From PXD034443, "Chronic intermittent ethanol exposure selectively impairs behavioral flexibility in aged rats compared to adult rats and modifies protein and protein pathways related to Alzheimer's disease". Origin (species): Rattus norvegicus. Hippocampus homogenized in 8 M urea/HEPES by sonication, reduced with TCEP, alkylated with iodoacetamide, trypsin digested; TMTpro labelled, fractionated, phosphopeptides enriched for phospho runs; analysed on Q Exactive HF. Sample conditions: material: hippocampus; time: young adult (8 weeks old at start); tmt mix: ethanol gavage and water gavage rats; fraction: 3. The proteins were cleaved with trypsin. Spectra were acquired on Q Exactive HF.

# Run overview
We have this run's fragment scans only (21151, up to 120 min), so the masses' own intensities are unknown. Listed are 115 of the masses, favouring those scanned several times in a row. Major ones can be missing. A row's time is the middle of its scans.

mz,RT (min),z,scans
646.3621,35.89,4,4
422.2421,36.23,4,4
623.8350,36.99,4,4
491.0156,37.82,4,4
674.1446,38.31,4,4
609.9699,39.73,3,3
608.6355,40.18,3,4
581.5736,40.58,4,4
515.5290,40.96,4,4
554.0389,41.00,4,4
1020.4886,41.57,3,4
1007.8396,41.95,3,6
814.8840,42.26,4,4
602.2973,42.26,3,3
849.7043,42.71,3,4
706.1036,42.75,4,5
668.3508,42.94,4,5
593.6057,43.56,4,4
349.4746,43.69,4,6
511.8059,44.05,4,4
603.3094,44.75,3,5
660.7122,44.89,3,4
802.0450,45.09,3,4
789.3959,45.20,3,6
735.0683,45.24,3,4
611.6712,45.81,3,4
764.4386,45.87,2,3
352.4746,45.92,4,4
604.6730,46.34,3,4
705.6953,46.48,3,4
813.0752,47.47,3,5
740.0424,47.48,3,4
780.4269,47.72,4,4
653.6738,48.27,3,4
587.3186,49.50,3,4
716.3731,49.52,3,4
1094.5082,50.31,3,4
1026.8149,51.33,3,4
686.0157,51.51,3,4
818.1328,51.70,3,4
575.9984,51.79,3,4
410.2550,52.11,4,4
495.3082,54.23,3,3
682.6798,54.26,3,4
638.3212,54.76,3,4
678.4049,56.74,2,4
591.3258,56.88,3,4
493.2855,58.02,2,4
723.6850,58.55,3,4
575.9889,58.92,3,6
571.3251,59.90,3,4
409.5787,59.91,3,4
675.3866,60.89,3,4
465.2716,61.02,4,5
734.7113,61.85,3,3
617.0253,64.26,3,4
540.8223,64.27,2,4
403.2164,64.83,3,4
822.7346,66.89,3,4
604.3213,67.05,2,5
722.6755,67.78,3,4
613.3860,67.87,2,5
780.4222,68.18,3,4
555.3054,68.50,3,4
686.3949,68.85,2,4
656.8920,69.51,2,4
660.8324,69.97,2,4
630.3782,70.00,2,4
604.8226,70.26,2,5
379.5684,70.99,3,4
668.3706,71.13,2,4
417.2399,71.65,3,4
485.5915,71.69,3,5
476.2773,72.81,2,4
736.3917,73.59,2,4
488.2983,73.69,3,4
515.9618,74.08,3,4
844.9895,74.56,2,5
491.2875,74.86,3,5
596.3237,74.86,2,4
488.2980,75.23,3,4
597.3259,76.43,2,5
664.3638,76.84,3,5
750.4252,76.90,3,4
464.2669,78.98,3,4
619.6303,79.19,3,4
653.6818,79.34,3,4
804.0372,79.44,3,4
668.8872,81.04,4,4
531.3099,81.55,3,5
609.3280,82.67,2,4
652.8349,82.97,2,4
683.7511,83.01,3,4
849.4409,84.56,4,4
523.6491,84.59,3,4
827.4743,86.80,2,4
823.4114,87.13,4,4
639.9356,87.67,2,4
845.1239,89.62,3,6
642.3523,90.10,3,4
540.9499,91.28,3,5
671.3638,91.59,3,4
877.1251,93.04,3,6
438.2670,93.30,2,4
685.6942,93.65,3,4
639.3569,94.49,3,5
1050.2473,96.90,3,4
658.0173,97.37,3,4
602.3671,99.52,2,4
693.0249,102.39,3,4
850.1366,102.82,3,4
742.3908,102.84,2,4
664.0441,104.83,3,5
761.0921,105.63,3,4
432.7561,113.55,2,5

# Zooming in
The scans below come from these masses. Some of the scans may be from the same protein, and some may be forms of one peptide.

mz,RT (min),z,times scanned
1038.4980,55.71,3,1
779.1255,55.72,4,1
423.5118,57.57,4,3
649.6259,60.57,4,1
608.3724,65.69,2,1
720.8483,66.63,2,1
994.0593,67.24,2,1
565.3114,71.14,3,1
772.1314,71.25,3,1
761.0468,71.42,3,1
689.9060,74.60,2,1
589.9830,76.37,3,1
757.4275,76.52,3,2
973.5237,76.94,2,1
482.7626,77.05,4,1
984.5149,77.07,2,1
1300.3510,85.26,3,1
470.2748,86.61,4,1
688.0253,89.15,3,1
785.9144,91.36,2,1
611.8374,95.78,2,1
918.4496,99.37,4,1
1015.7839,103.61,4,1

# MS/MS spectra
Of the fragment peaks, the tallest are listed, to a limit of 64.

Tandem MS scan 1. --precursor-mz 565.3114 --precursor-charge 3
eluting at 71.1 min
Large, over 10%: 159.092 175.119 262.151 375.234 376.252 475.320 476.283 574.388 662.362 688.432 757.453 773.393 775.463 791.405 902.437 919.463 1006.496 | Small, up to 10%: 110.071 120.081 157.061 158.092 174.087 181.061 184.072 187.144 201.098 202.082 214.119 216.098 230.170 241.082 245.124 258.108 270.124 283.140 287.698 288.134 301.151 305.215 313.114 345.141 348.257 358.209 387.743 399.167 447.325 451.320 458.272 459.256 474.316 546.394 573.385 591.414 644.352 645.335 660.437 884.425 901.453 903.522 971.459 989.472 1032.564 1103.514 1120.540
First choice: (tmtpro)-AVVNSQEWTLSR - 99%
Explained peaks: y1-NH3 (158.092), immonium W (159.092), internal NS-CO (174.087), y1 (175.119), internal NS-H2O (184.072), internal NS (202.082), internal VN (214.119), internal SQ (216.098), y2-NH3 (245.124), internal QE (258.108), y2 (262.151), internal WT-H2O (270.124), internal VNS-H2O (283.140), internal WT (288.134), internal VNS (301.151), whole tag (305.215), internal SQE (345.141), a1 (348.257), y3-NH3 (358.209), y3 (375.234), b1 (376.252), a2 (447.325), y4-H2O (458.272), y4-NH3 (459.256), b2 (475.320), y4 (476.283), a3 (546.394), b3 (574.388), y5-H2O (644.352), y5-NH3 (645.335), a4 (660.437), y5 (662.362), b4 (688.432), b5-H2O (757.453), y6-H2O (773.393), b5 (775.463), y6 (791.405), y7-H2O (901.453), y7-NH3 (902.437), b6 (903.522), y7 (919.463), y8-NH3 (989.472), y8 (1006.496), b7 (1032.564), y9-NH3 (1103.514), y9 (1120.540)

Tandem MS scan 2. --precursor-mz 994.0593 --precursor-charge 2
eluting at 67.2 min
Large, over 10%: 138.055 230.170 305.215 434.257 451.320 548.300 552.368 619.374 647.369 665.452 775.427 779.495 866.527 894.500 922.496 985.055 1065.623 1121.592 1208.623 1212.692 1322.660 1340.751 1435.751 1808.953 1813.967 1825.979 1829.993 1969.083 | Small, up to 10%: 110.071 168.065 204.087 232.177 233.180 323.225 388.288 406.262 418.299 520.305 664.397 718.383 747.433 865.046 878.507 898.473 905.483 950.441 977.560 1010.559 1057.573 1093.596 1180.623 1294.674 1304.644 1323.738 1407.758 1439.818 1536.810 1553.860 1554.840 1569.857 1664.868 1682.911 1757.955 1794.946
First choice: (tmtpro)-ENVQFAQSNLTK(tmtpro) - 99%
Explained peaks: whole tag (305.215), a1 (406.262), b1 (434.257), y1 (451.320), a2 (520.305), b2 (548.300), y2 (552.368), a3 (619.374), b3 (647.369), y3 (665.452), a4 (747.433), b4 (775.427), y4 (779.495), y5 (866.527), a5 (894.500), b5 (922.496), y6-NH3 (977.560), parent-H2O 2+ (985.055), y7 (1065.623), a7 (1093.596), b7 (1121.592), a8 (1180.623), b8 (1208.623), y8 (1212.692), a9 (1294.674), b9-H2O (1304.644), b9 (1322.660), y9 (1340.751), a10 (1407.758), b10 (1435.751), y10 (1439.818), b11 (1536.810), y11 (1553.860)

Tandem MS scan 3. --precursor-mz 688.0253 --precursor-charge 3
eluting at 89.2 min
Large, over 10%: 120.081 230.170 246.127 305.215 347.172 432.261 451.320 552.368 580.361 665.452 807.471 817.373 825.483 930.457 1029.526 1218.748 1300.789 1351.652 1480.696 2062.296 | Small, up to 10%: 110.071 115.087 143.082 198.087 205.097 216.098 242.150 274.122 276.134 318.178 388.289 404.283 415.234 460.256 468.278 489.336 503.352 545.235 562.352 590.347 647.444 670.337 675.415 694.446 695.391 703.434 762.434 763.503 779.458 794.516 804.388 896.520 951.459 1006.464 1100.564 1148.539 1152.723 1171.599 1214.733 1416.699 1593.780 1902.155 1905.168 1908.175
First choice: AAFGLSEAGFNTAC(cam)LTK(tmtpro) - 99%
Explained peaks: a2 (115.087), immonium F (120.081), b2 (143.082), internal NT-H2O (198.087), internal FG (205.097), internal NT (216.098), internal C(cam)L-CO (246.127), internal C(cam)L (274.122), internal AFG (276.134), whole tag (305.215), b4 (347.172), a5 (432.261), y1 (451.320), b5 (460.256), y2 (552.368), y3-H2O (647.444), y3 (665.452), b9 (804.388), y4-H2O (807.471), y4 (825.483), y5 (896.520), b10 (951.459), b12-H2O (1148.539)

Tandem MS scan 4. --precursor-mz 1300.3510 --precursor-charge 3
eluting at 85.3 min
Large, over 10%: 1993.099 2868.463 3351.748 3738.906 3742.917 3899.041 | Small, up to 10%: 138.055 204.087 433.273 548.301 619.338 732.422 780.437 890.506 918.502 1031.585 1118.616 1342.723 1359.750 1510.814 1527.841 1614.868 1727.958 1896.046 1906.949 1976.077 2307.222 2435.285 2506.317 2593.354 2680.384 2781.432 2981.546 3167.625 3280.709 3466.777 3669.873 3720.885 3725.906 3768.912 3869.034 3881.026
First choice: (tmtpro)-QDALWISTSSAGAGGAEPPALSPAPASPARPVSPAPGR - 99%
Explained peaks: b1 (433.273), b2 (548.301), b3 (619.338), b4 (732.422), y8 (780.437), a5 (890.506), b5 (918.502), b6 (1031.585), b7 (1118.616), y14-NH3 (1342.723), y14 (1359.750), y16-NH3 (1510.814), y16 (1527.841), y17 (1614.868), y18 (1727.958), y20 (1896.046), b17 (1906.949), y21-NH3 (1976.077), y21 (1993.099), y25 (2307.222), y27 (2435.285), y28 (2506.317), y29 (2593.354), y30 (2680.384), y31 (2781.432), y32 (2868.463), y33 (2981.546), y34 (3167.625), y35 (3280.709), y36 (3351.748), y37 (3466.777), parent (3899.041)

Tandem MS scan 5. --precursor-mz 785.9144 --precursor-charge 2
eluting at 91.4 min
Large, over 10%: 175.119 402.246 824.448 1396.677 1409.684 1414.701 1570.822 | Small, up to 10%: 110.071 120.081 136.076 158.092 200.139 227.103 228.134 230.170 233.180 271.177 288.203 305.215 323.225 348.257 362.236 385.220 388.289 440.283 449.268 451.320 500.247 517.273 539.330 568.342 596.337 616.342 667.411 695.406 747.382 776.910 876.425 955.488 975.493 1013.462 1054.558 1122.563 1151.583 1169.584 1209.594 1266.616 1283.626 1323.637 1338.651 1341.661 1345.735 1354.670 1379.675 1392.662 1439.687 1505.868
First choice: (tmtpro)-GSFVEMVDNLR - 99%
Explained peaks: immonium F (120.081), y1-NH3 (158.092), y1 (175.119), y2-NH3 (271.177), y2 (288.203), whole tag (305.215), b1 (362.236), y3-NH3 (385.220), y3 (402.246), b2 (449.268), y4-NH3 (500.247), y4 (517.273), a3 (568.342), b3 (596.337), y5 (616.342), a4 (667.411), b4 (695.406), y6 (747.382), parent-H2O 2+ (776.910), b5 (824.448), y7 (876.425), b6 (955.488), y8 (975.493), b7 (1054.558), y9 (1122.563), b8-H2O (1151.583), b8 (1169.584), y10 (1209.594), b9 (1283.626), b10-NH3 (1379.675), parent (1570.822)

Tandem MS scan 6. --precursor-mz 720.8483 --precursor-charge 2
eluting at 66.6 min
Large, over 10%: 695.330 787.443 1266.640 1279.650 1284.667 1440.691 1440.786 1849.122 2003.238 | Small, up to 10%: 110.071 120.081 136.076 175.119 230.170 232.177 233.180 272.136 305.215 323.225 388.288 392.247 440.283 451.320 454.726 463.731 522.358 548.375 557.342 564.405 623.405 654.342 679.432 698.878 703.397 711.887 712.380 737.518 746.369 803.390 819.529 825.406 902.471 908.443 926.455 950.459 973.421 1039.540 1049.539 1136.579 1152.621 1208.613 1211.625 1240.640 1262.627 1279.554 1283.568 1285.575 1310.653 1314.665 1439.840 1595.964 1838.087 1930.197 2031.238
First choice: (tmtpro)-YYDGFMGQR - 90%
Explained peaks: immonium F (120.081), immonium Y (136.076), y1 (175.119), whole tag (305.215), a1 (440.283), y6 (695.330), b3 (746.369), b4 (803.390), b5 (950.459), y8 (973.421), parent (1440.691)
Probable co-eluting peptide: (tmtpro)-SFDGNTLLNR/2 at m/z 720.89, with b3 (654.342), y7 (787.443), b5 (825.406), y8 (902.471), b6 (926.455), b7 (1039.540), y9 (1049.539), b8 (1152.621)

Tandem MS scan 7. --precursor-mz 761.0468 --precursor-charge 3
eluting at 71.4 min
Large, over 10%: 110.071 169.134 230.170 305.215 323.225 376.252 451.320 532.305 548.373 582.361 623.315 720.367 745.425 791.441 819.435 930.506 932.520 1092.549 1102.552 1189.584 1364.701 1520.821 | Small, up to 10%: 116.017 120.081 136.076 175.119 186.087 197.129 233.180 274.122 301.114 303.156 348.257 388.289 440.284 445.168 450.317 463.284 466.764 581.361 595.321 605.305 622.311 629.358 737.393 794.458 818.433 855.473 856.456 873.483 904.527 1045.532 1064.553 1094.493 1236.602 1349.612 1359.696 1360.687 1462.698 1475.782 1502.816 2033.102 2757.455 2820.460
First choice: (tmtpro)-ASC(cam)PVLC(cam)SGN(deam)GQYMK(tmtpro) - 99%
Explained peaks: immonium Y (136.076), internal PV-CO (169.134), internal GQ (186.087), internal PV (197.129), internal LC(cam) (274.122), internal N(deam)GQ (301.114), whole tag (305.215), a1 (348.257), b1 (376.252), y1 (451.320), b2 (463.284), y2 (582.361), a3 (595.321), b3-H2O (605.305), b3 (623.315), b4 (720.367), y3 (745.425), a5 (791.441), b5 (819.435), y4-H2O (855.473), y4-NH3 (856.456), y4 (873.483), a6 (904.527), y5 (930.506), b6 (932.520), y6 (1045.532), a7 (1064.553), b7 (1092.549), y7 (1102.552), y8 (1189.584), b9 (1236.602), y9 (1349.612), y10 (1462.698)

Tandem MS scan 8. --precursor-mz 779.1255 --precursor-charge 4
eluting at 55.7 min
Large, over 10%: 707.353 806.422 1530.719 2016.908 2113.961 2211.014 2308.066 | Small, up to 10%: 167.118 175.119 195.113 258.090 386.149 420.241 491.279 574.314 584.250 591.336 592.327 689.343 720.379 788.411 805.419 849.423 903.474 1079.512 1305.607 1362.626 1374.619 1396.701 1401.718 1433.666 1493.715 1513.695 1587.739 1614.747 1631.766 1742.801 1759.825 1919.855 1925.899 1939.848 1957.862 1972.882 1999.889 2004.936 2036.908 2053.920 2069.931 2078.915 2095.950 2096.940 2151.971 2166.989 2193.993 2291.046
First choice: (tmtpro)-DATDVPPPPC(cam)QTPAGPETEEEPYRR - 99%
Explained peaks: internal PP-CO (167.118), y1 (175.119), internal PP (195.113), internal PC(cam) (258.090), internal PC(cam)Q (386.149), b1 (420.241), b2 (491.279), b3-H2O (574.314), internal PPC(cam)QT (584.250), y4 (591.336), b3 (592.327), b4-H2O (689.343), b4 (707.353), y5 (720.379), b5-H2O (788.411), b5 (806.422), y6 (849.423), b6 (903.474), y8 (1079.512), y10 (1305.607), y11 (1362.626), y12 (1433.666), y13-NH3 (1513.695), y13 (1530.719), y14-NH3 (1614.747), y14 (1631.766), y15-NH3 (1742.801), y15 (1759.825), y16 (1919.855), y17-NH3 (1999.889), y17 (2016.908), y18-H2O (2095.950), y18-NH3 (2096.940), y18 (2113.961), y19-NH3 (2193.993), y19 (2211.014), y20-NH3 (2291.046), y20 (2308.066)

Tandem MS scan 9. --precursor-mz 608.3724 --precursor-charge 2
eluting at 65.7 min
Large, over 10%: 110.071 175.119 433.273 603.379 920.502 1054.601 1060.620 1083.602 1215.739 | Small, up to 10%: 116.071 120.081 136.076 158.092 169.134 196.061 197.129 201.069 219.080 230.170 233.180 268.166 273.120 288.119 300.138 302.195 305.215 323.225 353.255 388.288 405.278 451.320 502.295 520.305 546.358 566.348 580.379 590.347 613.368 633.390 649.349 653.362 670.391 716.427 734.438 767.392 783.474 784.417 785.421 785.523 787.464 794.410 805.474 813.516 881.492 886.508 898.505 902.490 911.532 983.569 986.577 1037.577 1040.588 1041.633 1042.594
First choice: (tmtpro)-QIGPLIDR - 98%
Explained peaks: y1-NH3 (158.092), y1 (175.119), y2-NH3 (273.120), whole tag (305.215), a1 (405.278), b1 (433.273), b2 (546.358), b3 (603.379), y5 (613.368), y6-NH3 (653.362), y6 (670.391), y7 (783.474), a5 (785.523), b5 (813.516), b7 (1041.633), parent (1215.739)

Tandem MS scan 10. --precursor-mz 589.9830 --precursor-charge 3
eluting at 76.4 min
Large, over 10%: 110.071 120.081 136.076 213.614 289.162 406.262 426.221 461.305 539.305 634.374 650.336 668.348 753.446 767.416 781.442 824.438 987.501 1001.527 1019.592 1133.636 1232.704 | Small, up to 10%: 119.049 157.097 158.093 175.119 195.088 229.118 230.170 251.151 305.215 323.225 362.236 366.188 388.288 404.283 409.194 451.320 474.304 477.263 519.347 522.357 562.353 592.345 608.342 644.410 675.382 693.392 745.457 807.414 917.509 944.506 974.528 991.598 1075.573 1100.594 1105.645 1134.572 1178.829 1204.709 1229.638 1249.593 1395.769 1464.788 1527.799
First choice: (tmtpro)-TLDFYGVELHGGR - 99%
Explained peaks: immonium H (110.071), immonium F (120.081), immonium Y (136.076), internal GV (157.097), y1-NH3 (158.093), y1 (175.119), internal HG (195.088), y4 2+ (213.614), internal LD (229.118), internal LH (251.151), y3 (289.162), whole tag (305.215), b1 (406.262), y4-NH3 (409.194), y4 (426.221), b2 (519.347), y5 (539.305), b3 (634.374), y6-H2O (650.336), y6 (668.348), a4 (753.446), y7 (767.416), b4 (781.442), y8-NH3 (807.414), y8 (824.438), b5 (944.506), y9 (987.501), b6 (1001.527), b7 (1100.594), y10 (1134.572), b8 (1229.638), y11 (1249.593)

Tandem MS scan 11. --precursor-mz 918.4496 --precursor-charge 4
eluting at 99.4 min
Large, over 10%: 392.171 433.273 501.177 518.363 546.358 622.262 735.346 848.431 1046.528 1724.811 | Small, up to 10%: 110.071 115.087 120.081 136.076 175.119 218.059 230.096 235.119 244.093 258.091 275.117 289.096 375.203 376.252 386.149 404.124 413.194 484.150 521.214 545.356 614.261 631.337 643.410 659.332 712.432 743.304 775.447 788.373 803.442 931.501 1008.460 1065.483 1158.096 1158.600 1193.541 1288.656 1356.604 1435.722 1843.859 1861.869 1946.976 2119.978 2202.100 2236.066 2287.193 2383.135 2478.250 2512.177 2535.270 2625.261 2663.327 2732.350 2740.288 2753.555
First choice: (tmtpro)-AGLPC(cam)QDLEFVQFHPTGIYGAGC(cam)LITEGC(cam)R - 99%
Explained peaks: immonium H (110.071), immonium F (120.081), immonium Y (136.076), y1 (175.119), internal GC(cam) (218.059), internal PC(cam)-CO (230.096), internal HP (235.119), internal QD (244.093), internal PC(cam) (258.091), internal C(cam)Q (289.096), internal FVQ (375.203), b1 (376.252), internal PC(cam)Q (386.149), y3 (392.171), internal C(cam)QD (404.124), internal QFH (413.194), b2 (433.273), internal PC(cam)QD (501.177), a3 (518.363), y4 (521.214), b3 (546.358), internal PC(cam)QDL (614.261), y5 (622.262), b4 (643.410), y6 (735.346), internal PC(cam)QDLE (743.304), a5 (775.447), b5 (803.442), y7 (848.431), b6 (931.501), y8 (1008.460), b7 (1046.528), y9 (1065.483), b18 2+ (1158.096), b18 2+ iso1 (1158.600), y11 (1193.541), b9 (1288.656), y12 (1356.604), b10 (1435.722), y16 (1724.811), y17-H2O (1843.859), y17 (1861.869), b14 (1946.976), y19-NH3 (2119.978), b17 (2202.100), y20 (2236.066), y21 (2383.135), b19 (2478.250), y22 (2512.177), b20 (2535.270), y23 (2625.261), b22 (2663.327), y24 (2740.288)

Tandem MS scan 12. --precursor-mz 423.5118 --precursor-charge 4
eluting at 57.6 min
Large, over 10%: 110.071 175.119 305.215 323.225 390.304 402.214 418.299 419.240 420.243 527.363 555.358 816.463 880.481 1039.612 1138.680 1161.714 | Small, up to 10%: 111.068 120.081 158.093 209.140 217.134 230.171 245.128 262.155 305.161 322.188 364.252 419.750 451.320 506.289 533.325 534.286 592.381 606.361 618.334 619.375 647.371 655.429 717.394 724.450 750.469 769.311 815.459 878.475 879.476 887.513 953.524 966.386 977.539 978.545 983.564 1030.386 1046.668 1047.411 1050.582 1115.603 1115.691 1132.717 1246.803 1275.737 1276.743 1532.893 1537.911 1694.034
First choice: no confident match

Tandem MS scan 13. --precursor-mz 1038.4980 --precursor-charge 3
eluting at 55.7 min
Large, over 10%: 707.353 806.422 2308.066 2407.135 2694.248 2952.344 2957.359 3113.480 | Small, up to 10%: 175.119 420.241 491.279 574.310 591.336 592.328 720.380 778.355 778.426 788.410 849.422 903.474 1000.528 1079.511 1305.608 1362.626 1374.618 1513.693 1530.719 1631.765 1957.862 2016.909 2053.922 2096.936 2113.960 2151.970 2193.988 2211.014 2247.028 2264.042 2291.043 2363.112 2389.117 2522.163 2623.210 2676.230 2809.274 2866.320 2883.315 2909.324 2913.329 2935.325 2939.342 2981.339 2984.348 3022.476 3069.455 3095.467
The same neutral mass as scan 8, in a different charge state and at about the same time. Shared peaks include that scan's y10, y11, y13, y14, y17, y18, y19 and y20.
First choice: (tmtpro)-DATDVPPPPC(cam)QTPAGPETEEEPYRR - 99%
Explained peaks: y1 (175.119), b1 (420.241), b2 (491.279), b3-H2O (574.310), y4 (591.336), b3 (592.328), b4 (707.353), y5 (720.380), a5 (778.426), b5-H2O (788.410), b5 (806.422), y6 (849.422), b6 (903.474), b7 (1000.528), y8 (1079.511), y10 (1305.608), y11 (1362.626), y13-NH3 (1513.693), y13 (1530.719), y14 (1631.765), y17 (2016.909), y18-NH3 (2096.936), y18 (2113.960), y19-NH3 (2193.988), y19 (2211.014), y20-NH3 (2291.043), y20 (2308.066), y21-H2O (2389.117), y21 (2407.135), y22 (2522.163), y23 (2623.210), y24-H2O (2676.230), y24 (2694.248), parent (3113.480)

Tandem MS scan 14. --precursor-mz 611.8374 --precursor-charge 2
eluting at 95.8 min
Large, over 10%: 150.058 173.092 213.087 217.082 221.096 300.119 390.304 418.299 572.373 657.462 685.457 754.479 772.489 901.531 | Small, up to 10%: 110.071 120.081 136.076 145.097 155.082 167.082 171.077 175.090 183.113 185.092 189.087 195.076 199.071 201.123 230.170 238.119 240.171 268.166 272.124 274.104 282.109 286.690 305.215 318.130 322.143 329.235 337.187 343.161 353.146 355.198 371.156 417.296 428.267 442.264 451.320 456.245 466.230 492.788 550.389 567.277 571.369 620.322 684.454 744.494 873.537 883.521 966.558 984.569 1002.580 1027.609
First choice: (tmtpro)-LPGISETAM - 99%
Explained peaks: internal TA-CO (145.097), y1 (150.058), internal PG (155.082), internal TA (173.092), internal IS-H2O (183.113), internal SE-CO (189.087), internal SE-H2O (199.071), internal IS (201.123), internal SE (217.082), y2 (221.096), internal PGI (268.166), internal SET-H2O (300.119), whole tag (305.215), internal SET (318.130), y3 (322.143), internal PGIS (355.198), a1 (390.304), b1 (418.299), b3 (572.373), a4 (657.462), b4 (685.457), a5 (744.494), b5-H2O (754.479), b5 (772.489), a6 (873.537), b6-H2O (883.521), b6 (901.531), b7-H2O (984.569), b7 (1002.580)

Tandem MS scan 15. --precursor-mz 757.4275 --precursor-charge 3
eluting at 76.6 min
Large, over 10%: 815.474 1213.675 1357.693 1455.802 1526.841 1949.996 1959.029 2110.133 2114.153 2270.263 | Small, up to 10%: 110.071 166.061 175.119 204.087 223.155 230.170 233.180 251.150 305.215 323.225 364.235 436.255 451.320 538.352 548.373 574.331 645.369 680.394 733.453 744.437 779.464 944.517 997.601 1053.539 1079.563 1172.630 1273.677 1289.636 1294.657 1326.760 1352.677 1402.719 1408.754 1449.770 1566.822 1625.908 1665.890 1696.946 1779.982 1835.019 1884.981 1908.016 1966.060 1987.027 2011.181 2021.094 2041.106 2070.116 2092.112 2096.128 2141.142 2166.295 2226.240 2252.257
First choice: (tmtpro)-MK(tmtpro)ETDLEAVATAVQR - 99%
Explained peaks: y1 (175.119), whole tag (305.215), b1 (436.255), y5 (574.331), y6 (645.369), y7 (744.437), y8 (815.474), y9 (944.517), b3 (997.601), y11 (1172.630), b5 (1213.675), y12 (1273.677), b6 (1326.760), y13 (1402.719), b7 (1455.802), b8 (1526.841), b9 (1625.908), b10 (1696.946), b11-H2O (1779.982), y14 (1835.019), parent (2270.263)

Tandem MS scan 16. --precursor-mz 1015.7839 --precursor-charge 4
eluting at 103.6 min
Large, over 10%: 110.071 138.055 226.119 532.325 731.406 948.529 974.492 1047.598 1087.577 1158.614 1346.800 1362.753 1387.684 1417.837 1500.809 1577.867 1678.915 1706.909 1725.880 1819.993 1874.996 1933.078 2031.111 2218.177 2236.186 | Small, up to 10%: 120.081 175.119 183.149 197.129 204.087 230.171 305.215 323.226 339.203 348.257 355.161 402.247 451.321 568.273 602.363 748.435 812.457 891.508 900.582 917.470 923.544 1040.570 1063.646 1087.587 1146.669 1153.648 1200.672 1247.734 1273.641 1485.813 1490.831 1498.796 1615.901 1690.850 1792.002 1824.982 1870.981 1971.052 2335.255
First choice: (tmtpro)-YK(tmtpro)YPSVAC(cam)EILTSDVPQINDALGADESLLNR - 99%
Explained peaks: y1 (175.119), internal VP (197.129), internal PQ (226.119), whole tag (305.215), internal PQI (339.203), y3 (402.247), b3 2+ (532.325), internal PQIND (568.273), y5 (602.363), y6 (731.406), b2 (900.582), y8 (917.470), y9 (974.492), b3 (1063.646), y10 (1087.577), y11 (1158.614), b5 (1247.734), y12 (1273.641), b6 (1346.800), y13 (1387.684), b7 (1417.837), b8 (1577.867), a9 (1678.915), b9 (1706.909), y16 (1725.880), a10 (1792.002), b10 (1819.993), b11 (1933.078), b14-H2O (2218.177), b14 (2236.186), b15 (2335.255)

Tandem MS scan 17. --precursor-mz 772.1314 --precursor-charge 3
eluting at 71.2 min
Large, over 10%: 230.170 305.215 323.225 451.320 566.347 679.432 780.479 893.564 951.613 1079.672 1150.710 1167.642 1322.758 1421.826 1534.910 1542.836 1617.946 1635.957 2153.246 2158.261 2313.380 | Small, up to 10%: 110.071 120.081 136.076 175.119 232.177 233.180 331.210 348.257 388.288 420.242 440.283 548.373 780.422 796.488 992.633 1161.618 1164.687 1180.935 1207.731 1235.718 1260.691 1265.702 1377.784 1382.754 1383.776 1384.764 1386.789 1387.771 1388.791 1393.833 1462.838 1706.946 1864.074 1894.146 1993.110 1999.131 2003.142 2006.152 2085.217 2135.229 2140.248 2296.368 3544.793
First choice: (tmtpro)-DK(tmtpro)VQAGDVITIDK(tmtpro) - 99%
Explained peaks: whole tag (305.215), b1 (420.242), y1 (451.320), y2 (566.347), y3 (679.432), y4 (780.479), y5 (893.564), b3 (951.613), y6 (992.633), b4 (1079.672), b5 (1150.710), y8 (1164.687), b6 (1207.731), y9 (1235.718), b7 (1322.758), a8 (1393.833), b8 (1421.826), y11 (1462.838), b9 (1534.910), b10-H2O (1617.946), b10 (1635.957), b12 (1864.074)

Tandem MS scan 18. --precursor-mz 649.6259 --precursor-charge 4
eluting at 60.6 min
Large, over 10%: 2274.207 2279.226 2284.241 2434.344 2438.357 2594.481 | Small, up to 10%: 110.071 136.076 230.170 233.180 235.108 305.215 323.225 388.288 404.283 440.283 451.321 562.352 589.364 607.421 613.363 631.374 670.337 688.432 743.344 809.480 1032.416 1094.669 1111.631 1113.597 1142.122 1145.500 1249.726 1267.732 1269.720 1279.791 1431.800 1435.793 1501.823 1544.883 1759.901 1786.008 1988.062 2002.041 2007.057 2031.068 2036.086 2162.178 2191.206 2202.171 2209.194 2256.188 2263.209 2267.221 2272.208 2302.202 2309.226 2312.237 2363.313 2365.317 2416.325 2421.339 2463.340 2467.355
First choice: (tmtpro)-VK(tmtpro)EESSYLLESN(deam)RK(tmtpro) - 90%
Explained peaks: immonium Y (136.076), whole tag (305.215), b1 (404.283), y1 (451.321), y2 (607.421), y4 (809.480), b4 (1094.669), b7 (1431.800), y10 (1501.823), b8 (1544.883), y12 (1759.901)

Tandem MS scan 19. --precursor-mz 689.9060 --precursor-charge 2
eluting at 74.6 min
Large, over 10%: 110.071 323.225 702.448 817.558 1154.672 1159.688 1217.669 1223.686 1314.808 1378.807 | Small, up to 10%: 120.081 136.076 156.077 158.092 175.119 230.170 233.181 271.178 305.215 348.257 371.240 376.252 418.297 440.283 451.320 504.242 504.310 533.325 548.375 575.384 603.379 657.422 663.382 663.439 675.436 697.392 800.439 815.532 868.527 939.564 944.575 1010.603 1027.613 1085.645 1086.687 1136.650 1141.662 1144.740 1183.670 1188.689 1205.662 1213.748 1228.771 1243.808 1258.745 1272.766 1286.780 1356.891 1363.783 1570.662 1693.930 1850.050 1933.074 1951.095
First choice: (tmtpro)-AAGVVLEM(ox)IR - 90%
Explained peaks: y1-NH3 (158.092), y1 (175.119), y2-NH3 (271.178), whole tag (305.215), a1 (348.257), y3-CH4SO (371.240), b1 (376.252), b3 (504.310), a4 (575.384), b4 (603.379), b5 (702.448), b6 (815.532), y8-CH4SO (868.527), y9-CH4SO (939.564), b7 (944.575), b8-CH4SO (1027.613), parent (1378.807)

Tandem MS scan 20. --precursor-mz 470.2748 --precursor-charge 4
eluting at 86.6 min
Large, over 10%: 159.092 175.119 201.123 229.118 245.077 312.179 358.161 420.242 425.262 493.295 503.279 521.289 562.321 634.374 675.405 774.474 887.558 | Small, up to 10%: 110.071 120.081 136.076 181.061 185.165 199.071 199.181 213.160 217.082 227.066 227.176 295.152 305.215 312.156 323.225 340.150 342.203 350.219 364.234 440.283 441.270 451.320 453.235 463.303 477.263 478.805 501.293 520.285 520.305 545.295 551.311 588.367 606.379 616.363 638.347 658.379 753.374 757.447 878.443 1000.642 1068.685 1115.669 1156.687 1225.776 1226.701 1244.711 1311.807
First choice: (tmtpro)-DTIEDILVLHLHR - 99%
Explained peaks: immonium H (110.071), y1 (175.119), internal LV-CO (185.165), internal IL-CO (199.181), internal DI-CO (201.123), internal LV (213.160), internal ED-CO (217.082), internal ED-H2O (227.066), internal IL (227.176), internal DI (229.118), internal ED (245.077), y2-NH3 (295.152), whole tag (305.215), y2 (312.179), internal IED-H2O (340.150), internal DIL (342.203), internal VLH (350.219), internal IED (358.161), internal LHL (364.234), b1 (420.242), y3 (425.262), internal DILV (441.270), internal LVLH (463.303), a2 (493.295), internal LHLH (501.293), b2-H2O (503.279), b2 (521.289), y4-NH3 (545.295), y4 (562.321), a3 (606.379), b3-H2O (616.363), b3 (634.374), y5-NH3 (658.379), y5 (675.405), y6-NH3 (757.447), y6 (774.474), b5 (878.443), y7 (887.558), y8 (1000.642), y9 (1115.669), y10-H2O (1226.701), y10 (1244.711)

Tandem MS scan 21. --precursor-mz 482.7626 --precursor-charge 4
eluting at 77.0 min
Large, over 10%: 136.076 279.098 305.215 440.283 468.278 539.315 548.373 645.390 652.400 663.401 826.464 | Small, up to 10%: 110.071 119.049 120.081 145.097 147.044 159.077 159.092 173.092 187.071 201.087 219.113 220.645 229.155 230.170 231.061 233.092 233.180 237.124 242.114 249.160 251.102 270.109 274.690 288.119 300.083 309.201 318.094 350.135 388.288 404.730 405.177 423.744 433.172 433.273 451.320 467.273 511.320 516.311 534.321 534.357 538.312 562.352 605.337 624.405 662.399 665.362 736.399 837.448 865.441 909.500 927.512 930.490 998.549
First choice: (tmtpro)-YALYDATYET(-h2o)K(tmtpro) - 70%; alternatively (tmtpro)-YALYDATYE(-h2o)TK(tmtpro) - 15%
The site of the modification is ambiguous.
Explained peaks under the best match: immonium Y (136.076), internal AT-CO (145.097), internal DA-CO (159.077), internal AT (173.092), internal DA (187.071), internal YD-CO (251.102), internal DAT-H2O (270.109), internal YD (279.098), internal DAT (288.119), whole tag (305.215), internal YDA (350.135), y4-H2O 2+ (404.730), a1 (440.283), y1 (451.320), b1 (468.278), a2 (511.320), y2 (534.357), b2 (539.315), a3 (624.405), y3-H2O (645.390), b3 (652.400), y3 (663.401), y4 (826.464), y5-H2O (909.500), y5 (927.512), b5 (930.490), y6 (998.549)

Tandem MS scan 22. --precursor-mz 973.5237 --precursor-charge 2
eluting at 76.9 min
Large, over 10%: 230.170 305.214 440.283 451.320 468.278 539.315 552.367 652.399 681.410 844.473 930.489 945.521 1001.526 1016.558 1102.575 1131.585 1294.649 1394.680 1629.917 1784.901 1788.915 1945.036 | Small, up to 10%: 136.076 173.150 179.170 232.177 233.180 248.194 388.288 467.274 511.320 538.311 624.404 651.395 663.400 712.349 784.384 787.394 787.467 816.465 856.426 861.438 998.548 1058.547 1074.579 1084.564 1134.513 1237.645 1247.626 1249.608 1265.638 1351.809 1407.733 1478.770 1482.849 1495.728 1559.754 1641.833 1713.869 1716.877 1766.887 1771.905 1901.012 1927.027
First choice: (tmtpro)-YALYDATYETK(tmtpro) - 99%
Explained peaks: immonium Y (136.076), whole tag (305.214), a1 (440.283), y1 (451.320), b1 (468.278), a2 (511.320), b2 (539.315), y2 (552.367), a3 (624.404), b3 (652.399), y3-H2O (663.400), y3 (681.410), y4 (844.473), b5 (930.489), y5 (945.521), y6-H2O (998.548), b6 (1001.526), y6 (1016.558), a7 (1074.579), b7-H2O (1084.564), b7 (1102.575), y7 (1131.585), a8 (1237.645), b8-H2O (1247.626), b8 (1265.638), y8 (1294.649), b9 (1394.680), y9 (1407.733), y10 (1478.770), b10 (1495.728)

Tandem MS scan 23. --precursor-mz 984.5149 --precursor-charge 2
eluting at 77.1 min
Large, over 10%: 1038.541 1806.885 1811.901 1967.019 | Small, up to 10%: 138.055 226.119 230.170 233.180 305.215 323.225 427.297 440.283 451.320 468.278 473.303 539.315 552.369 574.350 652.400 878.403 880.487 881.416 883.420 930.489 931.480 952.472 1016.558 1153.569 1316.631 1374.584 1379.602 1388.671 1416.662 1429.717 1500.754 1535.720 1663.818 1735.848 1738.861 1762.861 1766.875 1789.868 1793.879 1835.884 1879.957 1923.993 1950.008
First choice: (tmtpro)-YALYDATYETK(tmtpro) with a sodium ion in place of a proton (+21.982 Da); the site is not settled - 40%
Explained peaks: whole tag (305.215), a1 (440.283), y1 (451.320), b1 (468.278), b2 (539.315), y2 (552.369), b3 (652.400), b5 (930.489), y6 (1038.541), y7 (1153.569), y8 (1316.631), a9 (1388.671), b9 (1416.662), y9 (1429.717), y10 (1500.754)

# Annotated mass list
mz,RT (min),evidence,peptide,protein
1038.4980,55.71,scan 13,(tmtpro)-DATDVPPPPC(cam)QTPAGPETEEEPYRR,Mtx1
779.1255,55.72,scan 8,(tmtpro)-DATDVPPPPC(cam)QTPAGPETEEEPYRR,Mtx1
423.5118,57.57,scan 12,unknown,-
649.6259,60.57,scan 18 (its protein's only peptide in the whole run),(tmtpro)-VK(tmtpro)EESSYLLESN(deam)RK(tmtpro),Rufy3 (rests on one peptide)
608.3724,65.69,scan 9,(tmtpro)-QIGPLIDR,Tenm4
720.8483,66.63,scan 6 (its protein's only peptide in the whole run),(tmtpro)-YYDGFMGQR,Rptor (rests on one peptide)
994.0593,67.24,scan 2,(tmtpro)-ENVQFAQSNLTK(tmtpro),Kcnq5
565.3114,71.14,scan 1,(tmtpro)-AVVNSQEWTLSR,Agap2
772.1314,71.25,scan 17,(tmtpro)-DK(tmtpro)VQAGDVITIDK(tmtpro),Ruvbl2
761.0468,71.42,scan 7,(tmtpro)-ASC(cam)PVLC(cam)SGN(deam)GQYMK(tmtpro),Tenm4
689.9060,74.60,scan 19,(tmtpro)-AAGVVLEM(ox)IR,Ruvbl2
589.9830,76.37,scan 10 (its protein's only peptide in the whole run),(tmtpro)-TLDFYGVELHGGR,Ptpn3 (rests on one peptide)
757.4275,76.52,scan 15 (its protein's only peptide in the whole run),(tmtpro)-MK(tmtpro)ETDLEAVATAVQR,Exoc3 (rests on one peptide)
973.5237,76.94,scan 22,(tmtpro)-YALYDATYETK(tmtpro),Cfl1
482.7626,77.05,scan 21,(tmtpro)-YALYDATYET(-h2o)K(tmtpro) (site uncertain),Cfl1
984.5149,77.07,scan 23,"(tmtpro)-YALYDATYETK(tmtpro) plus a sodium ion in place of a proton (+21.982 Da), site not determined (only a guess)","Cfl1, if the peptide is right"
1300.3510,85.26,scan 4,(tmtpro)-QDALWISTSSAGAGGAEPPALSPAPASPARPVSPAPGR,Agap2
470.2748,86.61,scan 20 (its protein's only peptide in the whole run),(tmtpro)-DTIEDILVLHLHR,Inpp5b (rests on one peptide)
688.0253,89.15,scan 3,AAFGLSEAGFNTAC(cam)LTK(tmtpro),Sdha
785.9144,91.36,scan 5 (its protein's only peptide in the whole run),(tmtpro)-GSFVEMVDNLR,Bace1 (rests on one peptide)
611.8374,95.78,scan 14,(tmtpro)-LPGISETAM,Sdha
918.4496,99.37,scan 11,(tmtpro)-AGLPC(cam)QDLEFVQFHPTGIYGAGC(cam)LITEGC(cam)R,Sdha
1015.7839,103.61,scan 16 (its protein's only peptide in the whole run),(tmtpro)-YK(tmtpro)YPSVAC(cam)EILTSDVPQINDALGADESLLNR,Ppp6r1 (rests on one peptide)

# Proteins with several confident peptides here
- Scans 1 and 4: 2 peptides of Arf-GAP with GTPase, ANK repeat and PH domain-containing protein 2 (Agap2, Q8CGU4). These scans cover residues 73-110 and 385-396 of its 1186 residues.
- Scans 3, 11 and 14: 3 peptides of Succinate dehydrogenase [ubiquinone] flavoprotein subunit, mitochondrial (Sdha, Q920L2). These scans cover residues 68-84, 275-304 and 372-380 of its 656 residues.
- Scans 7 and 9: 2 peptides of Teneurin transmembrane protein 4 (Tenm4, A0ABK0LJN5). These scans cover residues 690-704 and 2154-2161 of its 2864 residues.
- Scans 17 and 19: 2 peptides of RuvB-like helicase (Ruvbl2, Q4QQS4). These scans cover residues 55-64 and 185-197 of its 463 residues.